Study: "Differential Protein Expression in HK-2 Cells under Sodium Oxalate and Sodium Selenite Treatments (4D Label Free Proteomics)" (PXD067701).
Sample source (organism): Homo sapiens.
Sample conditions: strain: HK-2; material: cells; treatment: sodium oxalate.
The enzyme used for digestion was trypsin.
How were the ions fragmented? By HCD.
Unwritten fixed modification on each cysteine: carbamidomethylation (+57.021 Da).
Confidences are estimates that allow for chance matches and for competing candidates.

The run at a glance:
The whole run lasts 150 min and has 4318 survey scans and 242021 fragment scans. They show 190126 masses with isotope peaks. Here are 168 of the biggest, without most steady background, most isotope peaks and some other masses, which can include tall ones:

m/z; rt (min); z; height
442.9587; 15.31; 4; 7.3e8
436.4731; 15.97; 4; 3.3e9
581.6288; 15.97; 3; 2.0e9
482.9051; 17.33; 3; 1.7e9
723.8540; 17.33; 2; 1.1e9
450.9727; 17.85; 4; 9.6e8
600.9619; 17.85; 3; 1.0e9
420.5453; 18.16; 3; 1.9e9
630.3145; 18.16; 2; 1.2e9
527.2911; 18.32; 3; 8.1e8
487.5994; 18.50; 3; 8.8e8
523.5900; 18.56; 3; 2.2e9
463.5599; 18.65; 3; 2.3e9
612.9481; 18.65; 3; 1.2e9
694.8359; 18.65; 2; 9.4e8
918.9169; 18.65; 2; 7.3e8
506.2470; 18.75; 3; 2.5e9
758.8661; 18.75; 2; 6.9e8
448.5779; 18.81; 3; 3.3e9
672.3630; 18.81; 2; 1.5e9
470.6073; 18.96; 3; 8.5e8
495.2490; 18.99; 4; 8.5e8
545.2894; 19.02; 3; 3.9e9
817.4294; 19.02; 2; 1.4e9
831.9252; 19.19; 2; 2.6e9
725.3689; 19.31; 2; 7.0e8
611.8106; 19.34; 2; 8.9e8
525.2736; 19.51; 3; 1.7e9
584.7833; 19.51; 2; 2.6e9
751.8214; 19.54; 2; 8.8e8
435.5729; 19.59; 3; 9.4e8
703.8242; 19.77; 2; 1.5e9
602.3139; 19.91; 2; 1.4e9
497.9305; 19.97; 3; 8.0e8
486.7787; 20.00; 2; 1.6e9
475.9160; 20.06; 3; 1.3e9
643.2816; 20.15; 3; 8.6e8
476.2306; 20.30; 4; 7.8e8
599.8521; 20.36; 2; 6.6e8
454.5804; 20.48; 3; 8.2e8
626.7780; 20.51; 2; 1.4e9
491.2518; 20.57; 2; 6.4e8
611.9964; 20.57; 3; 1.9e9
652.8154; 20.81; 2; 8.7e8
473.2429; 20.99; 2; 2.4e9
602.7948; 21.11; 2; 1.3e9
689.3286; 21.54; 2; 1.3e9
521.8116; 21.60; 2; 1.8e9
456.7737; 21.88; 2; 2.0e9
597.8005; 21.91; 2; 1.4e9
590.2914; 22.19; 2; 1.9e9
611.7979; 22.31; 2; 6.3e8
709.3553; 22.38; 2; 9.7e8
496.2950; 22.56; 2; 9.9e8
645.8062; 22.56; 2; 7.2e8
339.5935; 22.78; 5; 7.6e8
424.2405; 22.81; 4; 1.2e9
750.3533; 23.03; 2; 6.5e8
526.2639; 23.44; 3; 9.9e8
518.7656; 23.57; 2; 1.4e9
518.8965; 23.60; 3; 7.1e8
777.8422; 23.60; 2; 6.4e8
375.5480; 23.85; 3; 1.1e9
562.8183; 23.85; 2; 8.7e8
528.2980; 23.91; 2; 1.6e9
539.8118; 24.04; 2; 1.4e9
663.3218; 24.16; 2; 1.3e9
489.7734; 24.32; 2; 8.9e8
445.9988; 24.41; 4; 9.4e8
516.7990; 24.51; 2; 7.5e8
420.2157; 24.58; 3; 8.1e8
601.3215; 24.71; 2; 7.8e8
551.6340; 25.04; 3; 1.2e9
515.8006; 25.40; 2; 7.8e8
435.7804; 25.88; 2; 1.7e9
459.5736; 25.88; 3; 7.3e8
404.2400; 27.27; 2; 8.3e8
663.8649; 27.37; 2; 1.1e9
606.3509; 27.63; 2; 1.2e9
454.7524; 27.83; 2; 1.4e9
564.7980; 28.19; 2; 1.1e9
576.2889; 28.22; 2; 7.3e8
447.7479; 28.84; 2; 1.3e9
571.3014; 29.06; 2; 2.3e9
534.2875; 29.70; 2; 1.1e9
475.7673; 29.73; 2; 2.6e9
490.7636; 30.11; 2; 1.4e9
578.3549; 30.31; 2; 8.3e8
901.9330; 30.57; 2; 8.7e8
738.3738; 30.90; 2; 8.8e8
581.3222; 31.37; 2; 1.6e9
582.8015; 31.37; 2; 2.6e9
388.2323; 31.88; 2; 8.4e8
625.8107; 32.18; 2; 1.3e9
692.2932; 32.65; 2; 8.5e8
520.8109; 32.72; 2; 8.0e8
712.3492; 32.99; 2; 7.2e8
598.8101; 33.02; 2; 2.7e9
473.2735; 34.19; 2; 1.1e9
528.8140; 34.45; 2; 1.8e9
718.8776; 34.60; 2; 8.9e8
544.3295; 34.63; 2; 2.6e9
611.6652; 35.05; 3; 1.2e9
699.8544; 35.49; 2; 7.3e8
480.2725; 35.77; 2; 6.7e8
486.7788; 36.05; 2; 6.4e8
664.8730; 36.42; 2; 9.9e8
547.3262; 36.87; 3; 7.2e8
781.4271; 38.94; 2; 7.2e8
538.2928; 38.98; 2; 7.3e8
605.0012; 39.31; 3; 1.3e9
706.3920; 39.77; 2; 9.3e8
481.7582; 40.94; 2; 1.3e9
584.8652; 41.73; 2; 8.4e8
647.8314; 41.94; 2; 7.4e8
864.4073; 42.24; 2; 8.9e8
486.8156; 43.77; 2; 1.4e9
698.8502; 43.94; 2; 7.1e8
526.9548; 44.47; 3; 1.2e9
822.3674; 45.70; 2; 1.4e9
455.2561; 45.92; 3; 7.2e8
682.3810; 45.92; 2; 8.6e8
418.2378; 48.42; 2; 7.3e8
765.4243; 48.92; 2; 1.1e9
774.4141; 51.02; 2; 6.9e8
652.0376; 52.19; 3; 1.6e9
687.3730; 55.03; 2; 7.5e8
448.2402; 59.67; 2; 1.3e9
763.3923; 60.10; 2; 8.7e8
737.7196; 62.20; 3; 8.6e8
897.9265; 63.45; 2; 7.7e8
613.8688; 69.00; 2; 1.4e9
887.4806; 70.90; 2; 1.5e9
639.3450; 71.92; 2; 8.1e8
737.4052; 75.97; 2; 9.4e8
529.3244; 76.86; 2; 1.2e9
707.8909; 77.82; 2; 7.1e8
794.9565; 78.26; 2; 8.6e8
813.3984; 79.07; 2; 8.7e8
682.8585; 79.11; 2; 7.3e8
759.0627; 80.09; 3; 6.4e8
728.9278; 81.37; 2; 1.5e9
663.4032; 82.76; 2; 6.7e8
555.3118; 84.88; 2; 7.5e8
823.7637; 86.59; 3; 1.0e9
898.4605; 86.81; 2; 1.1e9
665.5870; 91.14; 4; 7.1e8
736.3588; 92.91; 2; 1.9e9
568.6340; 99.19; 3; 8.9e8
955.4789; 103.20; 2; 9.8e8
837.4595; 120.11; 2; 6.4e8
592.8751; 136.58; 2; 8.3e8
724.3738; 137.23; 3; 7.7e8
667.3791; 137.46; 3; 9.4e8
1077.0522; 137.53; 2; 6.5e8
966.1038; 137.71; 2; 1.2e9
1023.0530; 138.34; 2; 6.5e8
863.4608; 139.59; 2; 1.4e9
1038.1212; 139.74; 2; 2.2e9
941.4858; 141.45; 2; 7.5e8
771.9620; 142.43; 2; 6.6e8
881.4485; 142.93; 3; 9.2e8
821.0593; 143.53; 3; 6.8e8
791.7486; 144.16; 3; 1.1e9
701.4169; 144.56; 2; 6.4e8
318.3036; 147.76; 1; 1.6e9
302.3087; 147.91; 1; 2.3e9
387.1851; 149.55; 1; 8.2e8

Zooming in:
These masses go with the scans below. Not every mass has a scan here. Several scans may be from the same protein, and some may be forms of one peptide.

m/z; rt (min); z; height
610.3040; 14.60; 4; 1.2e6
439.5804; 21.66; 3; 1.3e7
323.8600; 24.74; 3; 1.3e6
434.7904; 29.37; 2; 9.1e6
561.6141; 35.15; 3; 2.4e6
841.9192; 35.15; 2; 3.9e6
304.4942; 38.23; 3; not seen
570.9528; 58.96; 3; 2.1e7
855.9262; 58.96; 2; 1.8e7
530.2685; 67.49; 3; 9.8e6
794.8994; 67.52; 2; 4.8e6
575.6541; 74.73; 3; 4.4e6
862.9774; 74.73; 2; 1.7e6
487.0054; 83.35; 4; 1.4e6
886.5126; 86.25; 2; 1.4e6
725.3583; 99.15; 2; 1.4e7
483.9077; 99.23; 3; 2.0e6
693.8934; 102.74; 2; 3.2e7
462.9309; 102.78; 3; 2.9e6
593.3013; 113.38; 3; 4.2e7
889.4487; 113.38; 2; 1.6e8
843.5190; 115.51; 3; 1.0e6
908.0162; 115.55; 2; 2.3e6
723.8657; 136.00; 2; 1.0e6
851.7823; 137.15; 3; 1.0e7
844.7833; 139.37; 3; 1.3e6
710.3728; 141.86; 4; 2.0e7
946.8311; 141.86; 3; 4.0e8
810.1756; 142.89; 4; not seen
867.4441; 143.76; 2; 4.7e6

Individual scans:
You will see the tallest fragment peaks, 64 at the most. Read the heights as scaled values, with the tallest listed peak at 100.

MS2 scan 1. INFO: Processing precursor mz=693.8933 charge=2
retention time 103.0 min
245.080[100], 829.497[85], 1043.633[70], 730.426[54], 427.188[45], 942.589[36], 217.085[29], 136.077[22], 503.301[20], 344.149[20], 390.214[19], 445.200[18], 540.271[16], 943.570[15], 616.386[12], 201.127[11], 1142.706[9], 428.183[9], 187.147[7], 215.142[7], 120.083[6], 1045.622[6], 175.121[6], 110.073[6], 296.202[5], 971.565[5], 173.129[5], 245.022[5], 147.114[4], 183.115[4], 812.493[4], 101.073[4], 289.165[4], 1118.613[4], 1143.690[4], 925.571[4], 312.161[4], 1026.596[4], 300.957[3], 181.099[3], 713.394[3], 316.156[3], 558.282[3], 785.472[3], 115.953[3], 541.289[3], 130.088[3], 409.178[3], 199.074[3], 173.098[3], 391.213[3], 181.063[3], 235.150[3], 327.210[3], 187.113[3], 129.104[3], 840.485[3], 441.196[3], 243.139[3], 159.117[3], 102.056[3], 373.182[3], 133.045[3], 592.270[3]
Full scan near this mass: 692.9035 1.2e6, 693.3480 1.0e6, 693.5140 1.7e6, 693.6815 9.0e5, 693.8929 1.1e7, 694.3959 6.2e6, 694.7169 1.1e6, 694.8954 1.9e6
Fragment annotation:
175.121: y1 +R
289.165: y2 +N
390.214: y3 +T
503.301: y4 +L
616.386: y5 +I
730.426: y6 +N
829.497: y7 +V
942.589: y8 +I
1043.633: y9 +T
1142.706: y10 +V
245.080: b2 +DE
344.149: b3 +V
445.200: b4 +T
558.282: b5 +I
373.182: y3-NH3
713.394: y6-NH3
925.571: y8-NH3
1026.596: y9-NH3
427.188: b4-H2O
540.271: b5-H2O
217.085: a2
316.156: a3
173.129: internal-VT-CO
183.115: internal-VT-H2O
187.147: internal-TI-CO
201.127: internal-VT
215.142: internal-TI
102.056: imm E
Candidate: DEVTIVNILTNR (0.99)

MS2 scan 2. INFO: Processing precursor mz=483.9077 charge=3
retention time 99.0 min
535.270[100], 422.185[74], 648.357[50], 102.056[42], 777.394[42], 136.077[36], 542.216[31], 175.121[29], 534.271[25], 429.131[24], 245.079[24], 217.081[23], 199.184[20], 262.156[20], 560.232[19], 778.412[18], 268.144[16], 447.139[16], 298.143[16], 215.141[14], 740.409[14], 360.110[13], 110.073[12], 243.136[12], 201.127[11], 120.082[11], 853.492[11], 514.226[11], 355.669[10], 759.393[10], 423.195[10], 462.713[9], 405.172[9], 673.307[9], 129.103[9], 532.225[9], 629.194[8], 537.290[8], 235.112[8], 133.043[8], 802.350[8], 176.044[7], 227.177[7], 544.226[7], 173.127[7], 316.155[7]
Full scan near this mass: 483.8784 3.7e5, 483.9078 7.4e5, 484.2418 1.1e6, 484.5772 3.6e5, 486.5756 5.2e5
Fragment annotation:
175.121: y1 +R
262.156: y2 +S
422.185: y3 +C
535.270: y4 +I
268.144: y4++
648.357: y5 +I
777.394: y6 +E
245.079: b2 +DE
360.110: b3 +D
447.139: b4 +S
560.232: b5 +L
673.307: b6 +I
802.350: b7 +E
759.393: y6-H2O
537.290: y9-NH3++
429.131: b4-H2O
542.216: b5-H2O
217.081: a2
199.184: internal-LI-CO
201.127: internal-SL
215.141: internal-IE-CO
227.177: internal-LI
243.136: internal-IE
298.143: internal-DSL-H2O
316.155: internal-DSL
102.056: imm E
133.043: imm C(cam)
Candidate: DEDSLIEIICSR (0.99)

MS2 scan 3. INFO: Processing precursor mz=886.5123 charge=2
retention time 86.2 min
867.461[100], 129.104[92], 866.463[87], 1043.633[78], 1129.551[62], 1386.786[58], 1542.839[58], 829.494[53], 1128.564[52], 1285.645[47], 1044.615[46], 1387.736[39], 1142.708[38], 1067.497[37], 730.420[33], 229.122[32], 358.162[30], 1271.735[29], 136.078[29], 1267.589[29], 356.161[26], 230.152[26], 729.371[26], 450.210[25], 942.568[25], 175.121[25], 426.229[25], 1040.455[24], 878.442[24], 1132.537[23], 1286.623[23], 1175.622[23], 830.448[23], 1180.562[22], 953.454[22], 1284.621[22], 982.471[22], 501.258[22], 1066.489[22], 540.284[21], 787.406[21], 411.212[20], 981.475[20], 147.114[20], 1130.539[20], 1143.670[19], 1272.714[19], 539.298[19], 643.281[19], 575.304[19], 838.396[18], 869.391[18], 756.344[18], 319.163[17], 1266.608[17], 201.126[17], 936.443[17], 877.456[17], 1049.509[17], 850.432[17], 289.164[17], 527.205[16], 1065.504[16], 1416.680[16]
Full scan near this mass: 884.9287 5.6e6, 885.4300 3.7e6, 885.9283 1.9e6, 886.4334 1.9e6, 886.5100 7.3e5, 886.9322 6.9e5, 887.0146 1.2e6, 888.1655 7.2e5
Relative to scan 1, the neutral mass is about 385.24 Da heavier. The peaks in common include scan 1's y1, y2, y6, y7, y8, y9 and y10. Moved by the same mass: that scan's b3 to 729.371 (b7 here).
Fragment annotation:
175.121: y1 +R
289.164: y2 +N
730.420: y6
829.494: y7 +V
942.568: y8 +I
1043.633: y9 +T
1142.708: y10 +V
1271.735: y11 +E
1386.786: y12 +D
1542.839: y14 +GV
230.152: b2 +TK
501.258: b5 +GVD
729.371: b7 +EV
Candidate: TKGVDEVTIVNILTNR (0.99)

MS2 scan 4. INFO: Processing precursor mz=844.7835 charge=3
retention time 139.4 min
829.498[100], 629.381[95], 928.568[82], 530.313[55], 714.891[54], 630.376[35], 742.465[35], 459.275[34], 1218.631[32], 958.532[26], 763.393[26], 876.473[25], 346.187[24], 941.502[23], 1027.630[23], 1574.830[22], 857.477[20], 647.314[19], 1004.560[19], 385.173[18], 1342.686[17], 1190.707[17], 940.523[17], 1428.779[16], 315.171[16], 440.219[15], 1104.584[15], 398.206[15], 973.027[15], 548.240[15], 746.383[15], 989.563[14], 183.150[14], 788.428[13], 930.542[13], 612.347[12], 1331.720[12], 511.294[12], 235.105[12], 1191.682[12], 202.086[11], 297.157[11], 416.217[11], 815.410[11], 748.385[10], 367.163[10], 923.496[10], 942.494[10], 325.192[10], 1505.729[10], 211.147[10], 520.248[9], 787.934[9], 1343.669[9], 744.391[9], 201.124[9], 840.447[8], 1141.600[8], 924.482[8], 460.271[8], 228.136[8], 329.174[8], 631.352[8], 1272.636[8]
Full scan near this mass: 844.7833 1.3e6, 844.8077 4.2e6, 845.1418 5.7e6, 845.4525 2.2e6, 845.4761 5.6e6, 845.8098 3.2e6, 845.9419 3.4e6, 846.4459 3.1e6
Fragment annotation:
1004.560: y8
1141.600: y9 +H
1272.636: y10 +M
924.482: y15++
973.027: y16++ +P
815.410: y13-H2O++
Candidate: SAVDTNPLSLYVMHPFWNTIVK (0.55)

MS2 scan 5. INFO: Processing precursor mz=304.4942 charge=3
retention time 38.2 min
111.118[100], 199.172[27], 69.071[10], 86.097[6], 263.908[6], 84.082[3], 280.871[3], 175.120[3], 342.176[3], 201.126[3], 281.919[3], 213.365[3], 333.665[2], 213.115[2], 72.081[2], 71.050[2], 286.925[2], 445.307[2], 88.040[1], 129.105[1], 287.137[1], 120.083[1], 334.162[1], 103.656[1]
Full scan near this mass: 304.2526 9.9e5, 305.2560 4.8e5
Fragment annotation: nothing assigned
Candidate: unassigned

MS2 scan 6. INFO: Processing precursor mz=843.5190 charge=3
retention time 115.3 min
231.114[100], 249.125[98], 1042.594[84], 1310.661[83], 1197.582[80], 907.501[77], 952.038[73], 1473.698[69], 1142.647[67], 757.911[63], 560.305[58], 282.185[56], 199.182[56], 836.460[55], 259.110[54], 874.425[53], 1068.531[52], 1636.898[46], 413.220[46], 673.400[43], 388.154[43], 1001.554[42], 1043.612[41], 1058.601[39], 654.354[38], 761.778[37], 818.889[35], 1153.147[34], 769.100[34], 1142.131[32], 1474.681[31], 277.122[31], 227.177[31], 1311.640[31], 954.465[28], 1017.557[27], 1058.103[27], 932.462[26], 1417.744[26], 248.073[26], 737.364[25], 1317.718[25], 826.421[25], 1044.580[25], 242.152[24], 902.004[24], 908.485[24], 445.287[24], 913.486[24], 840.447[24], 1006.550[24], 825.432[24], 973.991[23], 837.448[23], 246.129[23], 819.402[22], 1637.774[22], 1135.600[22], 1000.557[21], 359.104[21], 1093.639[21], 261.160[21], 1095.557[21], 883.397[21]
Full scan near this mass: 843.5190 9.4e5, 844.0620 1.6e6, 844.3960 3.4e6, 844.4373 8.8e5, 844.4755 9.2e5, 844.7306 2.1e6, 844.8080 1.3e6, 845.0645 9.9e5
Fragment annotation:
673.400: y6
1001.554: y9 +VTQ
1058.601: y10 +G
836.460: y16++
1142.647: b22++
Candidate: LKLGAIFLEGVTVKGVTQVTTQPK picked at isotope +1 (0.30)

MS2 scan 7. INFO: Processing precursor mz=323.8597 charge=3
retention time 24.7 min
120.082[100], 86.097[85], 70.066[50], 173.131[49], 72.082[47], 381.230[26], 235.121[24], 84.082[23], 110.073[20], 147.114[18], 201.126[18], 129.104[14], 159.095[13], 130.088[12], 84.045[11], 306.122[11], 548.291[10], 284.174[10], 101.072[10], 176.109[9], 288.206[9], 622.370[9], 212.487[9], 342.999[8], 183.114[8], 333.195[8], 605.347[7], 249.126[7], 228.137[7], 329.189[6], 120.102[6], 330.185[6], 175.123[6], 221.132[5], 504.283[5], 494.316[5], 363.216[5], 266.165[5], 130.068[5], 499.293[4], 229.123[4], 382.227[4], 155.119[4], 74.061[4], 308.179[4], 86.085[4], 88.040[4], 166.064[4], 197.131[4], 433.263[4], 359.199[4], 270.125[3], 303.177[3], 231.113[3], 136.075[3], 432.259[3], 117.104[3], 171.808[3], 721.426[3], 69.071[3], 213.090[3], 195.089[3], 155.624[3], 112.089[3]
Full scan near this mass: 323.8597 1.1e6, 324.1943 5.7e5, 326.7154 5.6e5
Fragment annotation:
147.114: y1 +K
74.061: y1++
284.174: y2 +H
381.230: y3 +P
494.316: y4 +I
622.370: y5 +Q
249.126: b2 +FT
129.104: y1-H2O
130.088: y1-NH3
266.165: y2-H2O
363.216: y3-H2O
605.347: y5-NH3
303.177: y5-NH3++
231.113: b2-H2O
330.185: b3-H2O
221.132: a2
173.131: internal-TV-CO
183.114: internal-TV-H2O
201.126: internal-TV
228.137: internal-VQ
235.121: internal-PH
70.066: imm P
72.082: imm V
84.045: imm Q-NH3
84.082: imm K-NH3
86.097: imm L/I
101.072: imm Q
110.073: imm H
120.082: imm F
Candidate: FTVQIPHK (0.99)

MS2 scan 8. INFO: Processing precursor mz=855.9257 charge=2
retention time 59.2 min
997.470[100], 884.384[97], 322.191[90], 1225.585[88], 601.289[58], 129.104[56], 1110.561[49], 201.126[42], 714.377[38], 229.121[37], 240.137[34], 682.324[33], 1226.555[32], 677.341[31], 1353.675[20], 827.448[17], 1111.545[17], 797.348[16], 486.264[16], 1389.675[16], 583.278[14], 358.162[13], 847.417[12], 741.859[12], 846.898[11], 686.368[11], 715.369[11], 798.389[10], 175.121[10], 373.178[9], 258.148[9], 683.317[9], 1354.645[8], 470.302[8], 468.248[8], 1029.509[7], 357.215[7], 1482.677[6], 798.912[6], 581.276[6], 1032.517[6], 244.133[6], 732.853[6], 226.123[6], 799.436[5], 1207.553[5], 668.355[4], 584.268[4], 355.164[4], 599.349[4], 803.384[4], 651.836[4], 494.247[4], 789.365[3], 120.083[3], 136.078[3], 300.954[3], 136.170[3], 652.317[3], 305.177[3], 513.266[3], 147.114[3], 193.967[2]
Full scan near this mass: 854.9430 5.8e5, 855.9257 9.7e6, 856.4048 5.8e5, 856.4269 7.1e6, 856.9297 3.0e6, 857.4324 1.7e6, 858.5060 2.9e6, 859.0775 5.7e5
Fragment annotation:
175.121: y1 +R
322.191: y2 +F
494.247: y4 +GD
581.276: y5 +S
682.324: y6 +T
797.348: y7 +D
884.384: y8 +S
997.470: y9 +I
1110.561: y10 +I
1225.585: y11 +D
1353.675: y12 +K
677.341: y12++
741.859: y13++ +E
229.121: b2 +DL
358.162: b3 +E
486.264: b4 +K
601.289: b5 +D
714.377: b6 +I
827.448: b7 +I
1029.509: b9 +SD
1389.675: b13
1207.553: y11-H2O
732.853: y13-H2O++
468.248: b4-H2O
583.278: b5-H2O
584.268: b5-NH3
201.126: a2
846.898: precursor-H2O++
847.417: precursor-NH3++
240.137: internal-EK-H2O
244.133: internal-KD
258.148: internal-EK
355.164: internal-EKD-H2O
357.215: internal-KDI
373.178: internal-EKD
470.302: internal-KDII
120.083: imm F
Candidate: DLEKDIISDTSGDFR (0.99)

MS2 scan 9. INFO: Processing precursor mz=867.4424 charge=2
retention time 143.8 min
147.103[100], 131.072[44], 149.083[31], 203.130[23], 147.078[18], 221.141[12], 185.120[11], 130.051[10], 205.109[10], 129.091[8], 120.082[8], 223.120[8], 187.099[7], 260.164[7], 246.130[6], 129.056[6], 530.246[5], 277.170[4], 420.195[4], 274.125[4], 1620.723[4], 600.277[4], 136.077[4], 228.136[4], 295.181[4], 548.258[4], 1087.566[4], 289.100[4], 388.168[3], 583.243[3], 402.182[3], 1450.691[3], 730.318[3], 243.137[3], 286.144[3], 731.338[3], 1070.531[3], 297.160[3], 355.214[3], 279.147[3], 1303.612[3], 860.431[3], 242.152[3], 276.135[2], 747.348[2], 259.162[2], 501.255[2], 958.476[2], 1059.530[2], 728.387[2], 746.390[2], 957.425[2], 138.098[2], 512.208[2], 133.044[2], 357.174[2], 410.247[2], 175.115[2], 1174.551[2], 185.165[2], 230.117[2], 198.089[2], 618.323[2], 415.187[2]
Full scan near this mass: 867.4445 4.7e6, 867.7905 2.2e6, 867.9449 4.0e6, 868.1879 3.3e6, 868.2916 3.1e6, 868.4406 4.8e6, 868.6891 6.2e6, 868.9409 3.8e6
Fragment annotation:
147.078: y1 +Q
260.164: y2 +I
420.195: y3 +C
548.258: y4 +Q
286.144: b3 +GDL
415.187: b4 +E
860.431: b8
130.051: y1-NH3
242.152: y2-H2O
243.137: y2-NH3
402.182: y3-H2O
530.246: y4-H2O
512.208: b5-NH3
583.243: b6-NH3
730.318: b7-NH3
1070.531: b10-NH3
120.082: imm F
133.044: imm C(cam)
Candidate: GDLENAFLNLVQCIQ (0.99)

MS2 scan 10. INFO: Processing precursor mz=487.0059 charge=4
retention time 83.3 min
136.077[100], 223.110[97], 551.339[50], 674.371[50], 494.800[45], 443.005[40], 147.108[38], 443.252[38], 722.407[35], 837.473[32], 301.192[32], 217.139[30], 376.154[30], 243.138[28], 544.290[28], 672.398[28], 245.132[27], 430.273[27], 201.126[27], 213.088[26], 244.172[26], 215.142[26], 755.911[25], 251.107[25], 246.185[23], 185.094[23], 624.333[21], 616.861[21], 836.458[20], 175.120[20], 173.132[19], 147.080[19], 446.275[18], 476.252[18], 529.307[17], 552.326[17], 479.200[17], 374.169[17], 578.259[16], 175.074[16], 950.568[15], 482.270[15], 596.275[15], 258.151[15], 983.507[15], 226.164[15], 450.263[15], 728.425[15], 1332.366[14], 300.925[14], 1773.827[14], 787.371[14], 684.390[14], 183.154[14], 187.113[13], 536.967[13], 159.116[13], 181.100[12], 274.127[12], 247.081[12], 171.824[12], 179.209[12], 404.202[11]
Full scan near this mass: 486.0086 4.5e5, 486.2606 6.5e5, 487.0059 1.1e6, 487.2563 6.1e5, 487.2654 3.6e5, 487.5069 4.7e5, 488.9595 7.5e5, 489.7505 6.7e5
Fragment annotation:
246.185: y2 +VK
430.273: y7++
494.800: y8++ +E
551.339: y9++ +L
616.861: y10++ +M
674.371: y11++ +D
755.911: y12++ +Y
251.107: b2 +SY
223.110: a2
376.154: internal-PYD
443.252: internal-LESI
136.077: imm Y
Candidate: SYSPYDMLESIRKEVK (0.99)

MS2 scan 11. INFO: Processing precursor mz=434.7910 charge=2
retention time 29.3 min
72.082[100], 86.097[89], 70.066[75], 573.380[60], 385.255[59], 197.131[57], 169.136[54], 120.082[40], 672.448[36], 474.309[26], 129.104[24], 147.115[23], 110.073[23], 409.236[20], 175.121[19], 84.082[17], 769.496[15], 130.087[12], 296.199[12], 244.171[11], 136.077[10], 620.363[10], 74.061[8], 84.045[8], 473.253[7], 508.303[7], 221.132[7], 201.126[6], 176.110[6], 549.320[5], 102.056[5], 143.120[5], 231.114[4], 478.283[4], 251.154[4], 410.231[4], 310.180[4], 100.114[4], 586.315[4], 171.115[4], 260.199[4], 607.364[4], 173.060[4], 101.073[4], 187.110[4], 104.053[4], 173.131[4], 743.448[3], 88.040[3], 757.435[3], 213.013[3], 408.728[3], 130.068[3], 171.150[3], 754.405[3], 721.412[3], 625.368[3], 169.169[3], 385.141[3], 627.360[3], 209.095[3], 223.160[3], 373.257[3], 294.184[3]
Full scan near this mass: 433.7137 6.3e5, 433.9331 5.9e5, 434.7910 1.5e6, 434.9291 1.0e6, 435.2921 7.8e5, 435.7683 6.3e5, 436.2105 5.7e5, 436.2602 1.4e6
Fragment annotation:
175.121: y1 +R
373.257: y3 +VV
474.309: y4 +T
573.380: y5 +V
672.448: y6 +V
769.496: y7 +P
385.255: y7++
197.131: b2 +VP
296.199: b3 +V
169.136: a2
173.131: internal-VT-CO
201.126: internal-VT
70.066: imm P
72.082: imm V
74.061: imm T
Candidate: VPVVTVVR (0.99)

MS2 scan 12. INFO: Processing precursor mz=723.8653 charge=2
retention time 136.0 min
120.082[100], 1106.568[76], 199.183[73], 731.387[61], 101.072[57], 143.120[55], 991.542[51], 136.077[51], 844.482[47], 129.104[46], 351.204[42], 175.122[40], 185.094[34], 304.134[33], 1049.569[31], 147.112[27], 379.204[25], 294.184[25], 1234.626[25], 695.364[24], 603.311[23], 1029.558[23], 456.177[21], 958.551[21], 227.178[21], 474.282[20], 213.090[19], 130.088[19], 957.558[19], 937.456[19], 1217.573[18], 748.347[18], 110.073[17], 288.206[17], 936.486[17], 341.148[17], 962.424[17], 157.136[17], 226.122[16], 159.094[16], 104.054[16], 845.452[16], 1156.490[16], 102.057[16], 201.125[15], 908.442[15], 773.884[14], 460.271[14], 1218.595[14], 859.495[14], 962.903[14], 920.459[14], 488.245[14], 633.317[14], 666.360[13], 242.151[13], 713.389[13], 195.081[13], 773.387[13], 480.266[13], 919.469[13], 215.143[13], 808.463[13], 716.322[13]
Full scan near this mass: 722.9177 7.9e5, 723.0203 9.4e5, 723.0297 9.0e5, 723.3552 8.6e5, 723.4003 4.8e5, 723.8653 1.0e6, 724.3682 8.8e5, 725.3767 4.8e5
Fragment annotation:
175.122: y1 +R
288.206: y2 +L
474.282: y3 +W
731.387: y5 +QE
844.482: y6 +I
991.542: y7 +F
1106.568: y8 +D
1234.626: y9 +Q
213.090: b2 +DP
341.148: b3 +Q
456.177: b4 +D
716.322: b6 +FI
713.389: y5-H2O
1217.573: y9-NH3
195.081: b2-H2O
185.094: a2
101.072: imm Q
102.057: imm E
120.082: imm F
159.094: imm W
Candidate: DPQDFIQEWLR (0.99)

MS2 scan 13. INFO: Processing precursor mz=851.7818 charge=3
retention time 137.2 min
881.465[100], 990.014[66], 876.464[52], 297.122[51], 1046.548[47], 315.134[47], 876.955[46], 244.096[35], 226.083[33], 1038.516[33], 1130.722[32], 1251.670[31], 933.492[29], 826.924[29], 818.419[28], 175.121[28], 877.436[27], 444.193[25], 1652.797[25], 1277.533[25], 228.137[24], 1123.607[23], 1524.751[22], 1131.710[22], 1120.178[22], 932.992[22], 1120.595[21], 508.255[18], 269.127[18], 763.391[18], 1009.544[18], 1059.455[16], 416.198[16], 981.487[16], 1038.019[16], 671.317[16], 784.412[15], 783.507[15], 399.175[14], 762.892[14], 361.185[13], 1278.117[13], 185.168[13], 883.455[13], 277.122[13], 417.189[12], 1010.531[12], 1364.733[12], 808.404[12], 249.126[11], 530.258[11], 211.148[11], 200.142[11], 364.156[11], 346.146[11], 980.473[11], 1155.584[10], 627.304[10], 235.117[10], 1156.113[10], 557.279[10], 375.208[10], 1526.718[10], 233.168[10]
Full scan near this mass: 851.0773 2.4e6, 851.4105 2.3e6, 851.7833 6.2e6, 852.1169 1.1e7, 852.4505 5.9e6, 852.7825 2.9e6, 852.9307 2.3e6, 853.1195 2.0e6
Fragment annotation:
175.121: y1 +R
361.185: y3 +AD
508.255: y4 +F
671.317: y5 +Y
784.412: y6 +L
881.465: y7 +P
1009.544: y8 +K
1123.607: y9 +N
1251.670: y10 +Q
1364.733: y11 +I
1524.751: y12 +C
762.892: y12++
1652.797: y13 +Q
826.924: y13++
876.464: y14++ +V
932.992: y15++ +L
990.014: y16++ +N
1046.548: y17++ +L
1155.584: y19++ +AF
244.096: b2 +EN
315.134: b3 +A
818.419: y13-NH3++
981.487: y16-NH3++
226.083: b2-H2O
297.122: b3-H2O
444.193: b4-H2O
557.279: b5-H2O
883.455: b8-H2O
1526.718: b13-H2O
876.955: b15-NH3++
933.492: b16-NH3++
200.142: internal-LN-CO
228.137: internal-LN
375.208: internal-FLN
763.391: y12++ isotope
Candidate: ENAFLNLVQCIQNKPLYFADR (0.99)

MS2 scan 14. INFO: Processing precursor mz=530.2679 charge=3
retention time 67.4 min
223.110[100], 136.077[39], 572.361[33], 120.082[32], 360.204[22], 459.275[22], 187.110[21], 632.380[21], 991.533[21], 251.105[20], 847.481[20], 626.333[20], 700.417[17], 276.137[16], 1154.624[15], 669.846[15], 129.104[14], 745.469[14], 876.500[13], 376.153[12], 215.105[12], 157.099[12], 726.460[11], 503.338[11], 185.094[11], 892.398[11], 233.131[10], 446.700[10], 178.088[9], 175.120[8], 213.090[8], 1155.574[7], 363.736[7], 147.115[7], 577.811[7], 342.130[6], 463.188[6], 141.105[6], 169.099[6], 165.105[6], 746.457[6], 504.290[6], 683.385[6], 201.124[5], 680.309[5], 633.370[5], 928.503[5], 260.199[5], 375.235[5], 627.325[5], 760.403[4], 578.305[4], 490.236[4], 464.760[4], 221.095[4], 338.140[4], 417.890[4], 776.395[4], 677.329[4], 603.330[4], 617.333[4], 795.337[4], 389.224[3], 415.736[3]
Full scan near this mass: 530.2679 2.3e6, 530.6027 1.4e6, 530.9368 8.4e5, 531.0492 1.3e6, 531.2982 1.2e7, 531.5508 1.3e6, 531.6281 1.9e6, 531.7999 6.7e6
Fragment annotation:
147.115: y1 +K
503.338: y4 +SIR
632.380: y5 +E
745.469: y6 +L
876.500: y7 +M
991.533: y8 +D
577.811: y9++ +Y
626.333: y10++ +P
417.890: y10+++
669.846: y11++ +S
251.105: b2 +SY
338.140: b3 +S
129.104: y1-H2O
617.333: y10-H2O++
223.110: a2
376.153: internal-PYD
463.188: internal-SPYD
136.077: imm Y
Candidate: SYSPYDMLESIRK (0.99)

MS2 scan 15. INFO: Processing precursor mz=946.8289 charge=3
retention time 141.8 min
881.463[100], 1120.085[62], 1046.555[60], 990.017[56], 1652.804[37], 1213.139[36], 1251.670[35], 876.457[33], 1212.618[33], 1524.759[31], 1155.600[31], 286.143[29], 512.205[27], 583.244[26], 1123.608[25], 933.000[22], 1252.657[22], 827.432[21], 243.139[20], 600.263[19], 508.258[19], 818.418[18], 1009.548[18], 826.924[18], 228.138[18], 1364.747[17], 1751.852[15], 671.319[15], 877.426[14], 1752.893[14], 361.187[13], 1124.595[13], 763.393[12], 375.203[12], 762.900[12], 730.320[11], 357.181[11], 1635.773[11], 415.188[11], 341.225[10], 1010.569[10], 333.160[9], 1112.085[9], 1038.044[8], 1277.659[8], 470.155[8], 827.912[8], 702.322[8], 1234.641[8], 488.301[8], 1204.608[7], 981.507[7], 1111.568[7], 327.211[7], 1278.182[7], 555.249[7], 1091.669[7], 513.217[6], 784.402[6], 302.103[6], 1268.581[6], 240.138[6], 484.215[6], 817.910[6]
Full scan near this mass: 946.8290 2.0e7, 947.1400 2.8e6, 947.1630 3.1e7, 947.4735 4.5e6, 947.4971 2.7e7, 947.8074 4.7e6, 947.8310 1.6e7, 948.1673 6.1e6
Compared with scan 13, this peptide measures about 285.14 Da heavier. Shared peaks include that scan's y12++, y13, y13++, y14++, y15++, y16++, y17++ and y19++. Shifted by that mass: scan 13's b3 to 600.263 (b6 here).
Fragment annotation:
361.187: y3 +ADR
508.258: y4 +F
671.319: y5 +Y
784.402: y6 +L
881.463: y7 +P
1009.548: y8 +K
1123.608: y9 +N
1251.670: y10 +Q
1364.747: y11 +I
1524.759: y12 +C
762.900: y12++
1652.804: y13 +Q
826.924: y13++
876.457: y14++ +V
933.000: y15++ +L
990.017: y16++ +N
1046.555: y17++ +L
1120.085: y18++ +F
1155.600: y19++ +A
1212.618: y20++ +N
286.143: b3 +GDL
415.188: b4 +E
600.263: b6 +NA
1234.641: y10-NH3
1635.773: y13-NH3
817.910: y13-H2O++
818.418: y13-NH3++
981.507: y16-NH3++
1038.044: y17-NH3++
1111.568: y18-NH3++
512.205: b5-NH3
583.244: b6-NH3
730.320: b7-NH3
228.138: internal-LN
333.160: internal-NAF
357.181: internal-LEN
375.203: internal-FLN
827.432: y13++ isotope
Candidate: GDLENAFLNLVQCIQNKPLYFADR (0.99)

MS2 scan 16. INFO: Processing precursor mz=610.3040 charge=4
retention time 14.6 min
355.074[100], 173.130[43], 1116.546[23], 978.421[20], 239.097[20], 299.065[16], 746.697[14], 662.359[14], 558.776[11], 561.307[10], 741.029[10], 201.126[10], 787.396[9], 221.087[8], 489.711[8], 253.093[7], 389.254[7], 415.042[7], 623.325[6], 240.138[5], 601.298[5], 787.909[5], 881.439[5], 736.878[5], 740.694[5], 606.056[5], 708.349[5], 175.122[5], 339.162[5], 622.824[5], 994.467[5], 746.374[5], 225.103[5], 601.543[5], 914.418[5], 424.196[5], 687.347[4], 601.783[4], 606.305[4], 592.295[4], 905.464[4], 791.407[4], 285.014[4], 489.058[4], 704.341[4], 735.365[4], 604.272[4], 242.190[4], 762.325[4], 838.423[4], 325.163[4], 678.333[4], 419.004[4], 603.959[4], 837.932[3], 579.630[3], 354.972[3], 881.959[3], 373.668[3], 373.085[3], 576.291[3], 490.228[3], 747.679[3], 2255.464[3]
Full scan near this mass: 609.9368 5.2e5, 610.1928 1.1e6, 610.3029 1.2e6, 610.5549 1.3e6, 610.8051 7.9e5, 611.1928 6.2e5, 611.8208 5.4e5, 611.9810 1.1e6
Fragment annotation:
175.122: y1 +R
389.254: y3 +IT
561.307: y5 +GD
662.359: y6 +T
791.407: y7 +E
1116.546: y10 +PNN
558.776: y10++
622.824: y11++ +K
687.347: y12++ +E
736.878: y13++ +V
787.396: y14++ +T
837.932: y15++ +T
881.439: y16++ +S
708.349: y19+++ +HSH
746.697: y20+++ +D
201.126: b2 +TV
339.162: b6++
678.333: y12-H2O++
373.668: b7-H2O++
424.196: b8-H2O++
173.130: a2
606.056: precursor-NH3++++
606.305: precursor-NH3++++ isotope
623.325: y11++ isotope
Candidate: TVDHSHSTTVEKPNNETGDITR (0.99)

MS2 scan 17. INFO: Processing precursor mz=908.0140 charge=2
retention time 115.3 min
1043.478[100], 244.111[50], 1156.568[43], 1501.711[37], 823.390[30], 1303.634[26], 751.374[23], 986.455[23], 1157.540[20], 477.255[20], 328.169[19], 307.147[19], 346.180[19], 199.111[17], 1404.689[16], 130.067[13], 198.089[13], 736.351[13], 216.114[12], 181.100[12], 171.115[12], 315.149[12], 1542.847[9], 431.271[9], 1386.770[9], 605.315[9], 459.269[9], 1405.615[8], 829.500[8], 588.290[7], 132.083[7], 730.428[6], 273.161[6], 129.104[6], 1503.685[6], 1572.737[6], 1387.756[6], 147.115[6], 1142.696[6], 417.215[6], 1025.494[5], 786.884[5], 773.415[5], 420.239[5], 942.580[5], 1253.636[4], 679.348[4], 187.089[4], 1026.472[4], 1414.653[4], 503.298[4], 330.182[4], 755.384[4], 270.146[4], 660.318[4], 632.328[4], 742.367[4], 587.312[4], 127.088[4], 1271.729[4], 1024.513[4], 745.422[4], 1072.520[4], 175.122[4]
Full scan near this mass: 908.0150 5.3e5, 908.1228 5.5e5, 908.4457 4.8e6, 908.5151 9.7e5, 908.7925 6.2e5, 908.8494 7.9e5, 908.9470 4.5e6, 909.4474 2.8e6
Fragment annotation:
175.122: y1 +R
503.298: y4 +LTN
730.428: y6 +NI
829.500: y7 +V
942.580: y8 +I
1142.696: y10 +VT
1271.729: y11 +E
1386.770: y12 +D
1542.847: y14 +GV
273.161: b2 +TK[Carbamyl]
330.182: b3 +G
Candidate: TK[Carbamyl]GVDEVTIVNILTNR (0.25); alternatively [Carbamyl]-TKGVDEVTIVNILTNR (0.15)

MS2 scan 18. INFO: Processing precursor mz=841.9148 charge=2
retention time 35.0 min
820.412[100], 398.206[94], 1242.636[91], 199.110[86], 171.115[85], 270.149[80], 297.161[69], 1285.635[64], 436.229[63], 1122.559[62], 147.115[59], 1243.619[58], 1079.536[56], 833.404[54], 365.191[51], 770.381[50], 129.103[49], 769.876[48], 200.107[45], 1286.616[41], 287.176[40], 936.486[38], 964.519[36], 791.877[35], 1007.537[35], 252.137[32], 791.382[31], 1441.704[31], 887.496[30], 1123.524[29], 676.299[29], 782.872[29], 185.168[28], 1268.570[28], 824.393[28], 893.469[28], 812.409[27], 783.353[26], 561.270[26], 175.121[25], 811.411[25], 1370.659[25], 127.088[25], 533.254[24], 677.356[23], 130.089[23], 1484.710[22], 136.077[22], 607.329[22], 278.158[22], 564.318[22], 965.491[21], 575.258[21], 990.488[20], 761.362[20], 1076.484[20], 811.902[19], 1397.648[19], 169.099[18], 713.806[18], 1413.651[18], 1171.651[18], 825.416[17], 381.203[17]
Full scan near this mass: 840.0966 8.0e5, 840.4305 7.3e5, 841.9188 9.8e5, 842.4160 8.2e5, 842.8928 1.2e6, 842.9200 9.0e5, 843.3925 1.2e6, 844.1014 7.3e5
Fragment annotation:
147.115: y1 +K
278.158: y2 +M
365.191: y3 +S
436.229: y4 +A
607.329: y5 +K[Carbamyl]
936.486: y8 +SEL
1007.537: y9 +A
1122.559: y10 +D
1285.635: y11 +Y
1413.651: y12 +Q
1484.710: y13 +A
791.382: y14++ +P
199.110: b2 +TP
270.149: b3 +A
398.206: b4 +Q
561.270: b5 +Y
676.299: b6 +D
1076.484: b10
129.103: y1-H2O
130.089: y1-NH3
990.488: y9-NH3
1268.570: y11-NH3
782.872: y14-NH3++
252.137: b3-H2O
171.115: a2
833.404: precursor-NH3++
169.099: internal-PA
200.107: internal-AQ
297.161: internal-PAQ
136.077: imm Y
791.877: y14++ isotope
Candidate: TPAQYDASELK[Carbamyl]ASMK (0.90)

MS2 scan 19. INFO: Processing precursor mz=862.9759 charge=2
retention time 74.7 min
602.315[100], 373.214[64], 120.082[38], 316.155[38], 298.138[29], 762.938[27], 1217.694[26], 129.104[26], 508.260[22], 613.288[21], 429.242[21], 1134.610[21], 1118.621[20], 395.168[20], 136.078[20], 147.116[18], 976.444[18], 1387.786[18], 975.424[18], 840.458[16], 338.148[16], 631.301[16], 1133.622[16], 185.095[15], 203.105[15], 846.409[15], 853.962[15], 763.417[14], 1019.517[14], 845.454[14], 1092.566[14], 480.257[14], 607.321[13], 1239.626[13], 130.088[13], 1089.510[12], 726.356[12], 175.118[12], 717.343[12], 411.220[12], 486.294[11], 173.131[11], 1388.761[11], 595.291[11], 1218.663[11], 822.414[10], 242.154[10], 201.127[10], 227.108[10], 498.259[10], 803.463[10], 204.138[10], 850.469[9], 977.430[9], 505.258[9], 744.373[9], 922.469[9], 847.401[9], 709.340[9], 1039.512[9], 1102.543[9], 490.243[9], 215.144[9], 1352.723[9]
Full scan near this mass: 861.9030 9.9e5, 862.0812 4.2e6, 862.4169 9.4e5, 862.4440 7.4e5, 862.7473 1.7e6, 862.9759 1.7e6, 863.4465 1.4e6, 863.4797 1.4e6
Fragment annotation:
147.116: y1 +K
373.214: y3 +PE
486.294: y4 +L
803.463: y7 +VAF
1118.621: y10 +VTD
1217.694: y11 +V
1387.786: y13 +GI
762.938: y14++ +H
338.148: b3 +EAH
395.168: b4 +G
508.260: b5 +I
607.321: b6 +V
922.469: b9 +VTD
1092.566: b11 +VA
1239.626: b12 +F
1352.723: b13 +L
129.104: y1-H2O
130.088: y1-NH3
490.243: b5-H2O
480.257: a5
853.962: precursor-H2O++
120.082: imm F
Candidate: EAHGIVVTDVAFLPEK (0.98)

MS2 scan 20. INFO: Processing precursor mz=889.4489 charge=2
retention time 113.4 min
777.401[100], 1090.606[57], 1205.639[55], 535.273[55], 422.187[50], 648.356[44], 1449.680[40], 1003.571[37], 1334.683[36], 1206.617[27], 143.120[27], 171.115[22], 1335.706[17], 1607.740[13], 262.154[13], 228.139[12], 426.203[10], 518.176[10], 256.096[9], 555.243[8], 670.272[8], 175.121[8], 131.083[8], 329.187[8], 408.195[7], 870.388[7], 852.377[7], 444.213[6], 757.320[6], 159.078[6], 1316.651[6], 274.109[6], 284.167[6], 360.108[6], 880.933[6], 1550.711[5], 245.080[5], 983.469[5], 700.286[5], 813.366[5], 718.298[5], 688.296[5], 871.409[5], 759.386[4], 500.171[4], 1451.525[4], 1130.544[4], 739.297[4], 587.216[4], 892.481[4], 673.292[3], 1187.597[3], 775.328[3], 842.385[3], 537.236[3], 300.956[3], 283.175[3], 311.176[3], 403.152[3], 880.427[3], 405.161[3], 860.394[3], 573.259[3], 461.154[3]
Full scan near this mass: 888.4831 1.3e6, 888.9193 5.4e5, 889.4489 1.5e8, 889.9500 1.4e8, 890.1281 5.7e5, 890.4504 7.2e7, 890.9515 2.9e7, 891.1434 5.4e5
Against scan 2, this peptide measures about 328.18 Da heavier. The peaks in common include scan 2's y1, y2, y3, y4, y5 and y6. Shifted by that mass: that scan's b2 to 573.259 (b6 here), b3 to 688.296 (b7 here), b4 to 775.328 (b8 here), b7 to 1130.544 (b11 here).
Fragment annotation:
175.121: y1 +R
262.154: y2 +S
422.187: y3 +C
535.273: y4 +I
648.356: y5 +I
777.401: y6 +E
1003.571: y8 +LI
1090.606: y9 +S
1205.639: y10 +D
1334.683: y11 +E
171.115: b2 +GL
228.139: b3 +G
329.187: b4 +T
444.213: b5 +D
573.259: b6 +E
688.296: b7 +D
775.328: b8 +S
1130.544: b11 +LIE
405.161: y3-NH3
759.386: y6-H2O
311.176: b4-H2O
426.203: b5-H2O
555.243: b6-H2O
670.272: b7-H2O
870.388: b9-H2O
983.469: b10-H2O
143.120: a2
880.933: precursor-NH3++
131.083: internal-GT-CO
159.078: internal-GT
245.080: internal-DE
256.096: internal-GTD-H2O
274.109: internal-GTD
360.108: internal-DED
403.152: internal-GTDE
461.154: internal-TDED
Candidate: GLGTDEDSLIEIICSR (0.99)

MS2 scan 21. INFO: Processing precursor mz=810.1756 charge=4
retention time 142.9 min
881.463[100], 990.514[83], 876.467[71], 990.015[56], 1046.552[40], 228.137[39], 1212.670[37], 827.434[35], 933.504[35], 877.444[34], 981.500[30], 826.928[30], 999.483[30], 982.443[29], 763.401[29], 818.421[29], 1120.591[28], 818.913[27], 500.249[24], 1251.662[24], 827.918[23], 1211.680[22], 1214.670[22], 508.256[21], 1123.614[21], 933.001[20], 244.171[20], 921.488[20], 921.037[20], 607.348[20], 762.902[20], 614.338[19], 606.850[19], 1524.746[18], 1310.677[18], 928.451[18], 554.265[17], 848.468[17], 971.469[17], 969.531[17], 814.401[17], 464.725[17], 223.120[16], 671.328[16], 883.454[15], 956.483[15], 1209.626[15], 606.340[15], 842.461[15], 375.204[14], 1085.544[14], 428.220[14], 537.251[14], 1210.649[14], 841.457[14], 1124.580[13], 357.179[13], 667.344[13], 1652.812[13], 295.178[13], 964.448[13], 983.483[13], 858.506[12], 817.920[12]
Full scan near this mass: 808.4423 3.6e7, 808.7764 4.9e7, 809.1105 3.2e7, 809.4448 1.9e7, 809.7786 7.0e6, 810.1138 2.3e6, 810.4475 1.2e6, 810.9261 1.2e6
Fragment annotation:
508.256: y4
671.328: y5 +Y
881.463: y7 +PL
1123.614: y9 +NK
375.204: y9+++
1251.662: y10 +Q
1524.746: y12 +CI
762.902: y12++
1652.812: y13 +Q
826.928: y13++
876.467: y14++ +V
933.001: y15++ +L
990.015: y16++ +N
1046.552: y17++ +L
814.401: b7
928.451: b8 +N
464.725: b8++
999.483: b9 +A
500.249: b9++
817.920: y13-H2O++
818.421: y13-NH3++
981.500: y16-NH3++
554.265: b5-H2O
667.344: b6-H2O
982.443: b9-NH3
357.179: internal-LEN
428.220: internal-LENA
763.401: y12++ isotope
827.434: y13++ isotope
933.504: y15++ isotope
990.514: y16++ isotope
Candidate: EVK[Carbamyl]GDLENAFLNLVQCIQNKPLYFADR (0.25); alternatively [Carbamyl]-EVKGDLENAFLNLVQCIQNKPLYFADR (0.05)

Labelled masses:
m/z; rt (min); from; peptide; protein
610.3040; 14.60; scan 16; TVDHSHSTTVEKPNNETGDITR; ZFYVE16
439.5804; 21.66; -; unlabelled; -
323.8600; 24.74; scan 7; FTVQIPHK; PREB
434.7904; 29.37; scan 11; VPVVTVVR; HTATIP2
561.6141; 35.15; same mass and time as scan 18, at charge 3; TPAQYDASELK[Carbamyl]ASMK; ANXA2 (or a close relative)
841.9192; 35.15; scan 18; TPAQYDASELK[Carbamyl]ASMK; ANXA2 (or a close relative)
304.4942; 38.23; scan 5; unlabelled; -
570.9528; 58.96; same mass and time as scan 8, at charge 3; DLEKDIISDTSGDFR; ANXA2 (or a close relative)
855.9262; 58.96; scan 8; DLEKDIISDTSGDFR; ANXA2 (or a close relative)
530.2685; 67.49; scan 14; SYSPYDMLESIRK; ANXA2 (or a close relative)
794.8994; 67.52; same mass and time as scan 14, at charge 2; SYSPYDMLESIRK; ANXA2 (or a close relative)
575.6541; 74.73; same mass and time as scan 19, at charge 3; EAHGIVVTDVAFLPEK; PREB
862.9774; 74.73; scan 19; EAHGIVVTDVAFLPEK; PREB
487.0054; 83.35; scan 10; SYSPYDMLESIRKEVK; ANXA2 (or a close relative)
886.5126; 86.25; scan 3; TKGVDEVTIVNILTNR; ANXA2
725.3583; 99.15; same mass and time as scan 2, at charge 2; DEDSLIEIICSR; ANXA2 (or a close relative)
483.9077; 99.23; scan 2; DEDSLIEIICSR; ANXA2 (or a close relative)
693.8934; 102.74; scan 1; DEVTIVNILTNR; ANXA2
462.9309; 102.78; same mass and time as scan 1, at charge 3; DEVTIVNILTNR; ANXA2
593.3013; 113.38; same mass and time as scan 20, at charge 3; GLGTDEDSLIEIICSR; ANXA2 (or a close relative)
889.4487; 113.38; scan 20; GLGTDEDSLIEIICSR; ANXA2 (or a close relative)
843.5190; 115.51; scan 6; LKLGAIFLEGVTVKGVTQVTTQPK picked at isotope +1 (only a guess); RNGTT, if the peptide is right
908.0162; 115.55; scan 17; TK[Carbamyl]GVDEVTIVNILTNR (only a guess); ANXA2, if the peptide is right
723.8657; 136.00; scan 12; DPQDFIQEWLR; SMARCD2
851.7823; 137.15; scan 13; ENAFLNLVQCIQNKPLYFADR; ANXA2
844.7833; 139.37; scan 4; SAVDTNPLSLYVMHPFWNTIVK (uncertain); SELENOI, if the peptide is right
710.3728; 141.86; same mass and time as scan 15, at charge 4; GDLENAFLNLVQCIQNKPLYFADR; ANXA2
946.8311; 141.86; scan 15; GDLENAFLNLVQCIQNKPLYFADR; ANXA2
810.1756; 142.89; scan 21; EVK[Carbamyl]GDLENAFLNLVQCIQNKPLYFADR (only a guess); ANXA2, if the peptide is right
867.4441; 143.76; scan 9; GDLENAFLNLVQCIQ; ANXA2

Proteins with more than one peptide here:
- Scans 1, 2, 3, 8, 9, 10, 13, 14, 15, 18 and 20: 11 peptides of Annexin A2 (ANXA2, P07355). These scans cover residues 48-63, 105-135, 154-168 and 234-273 of its 339 residues. 6 of the peptides could also come from a close relative. Scans 17 and 21 may belong here too.
- Scans 7 and 19: 2 peptides of Guanine nucleotide-exchange factor SEC12 (PREB, Q9HCU5). These scans cover residues 265-272 and 340-355 of its 417 residues.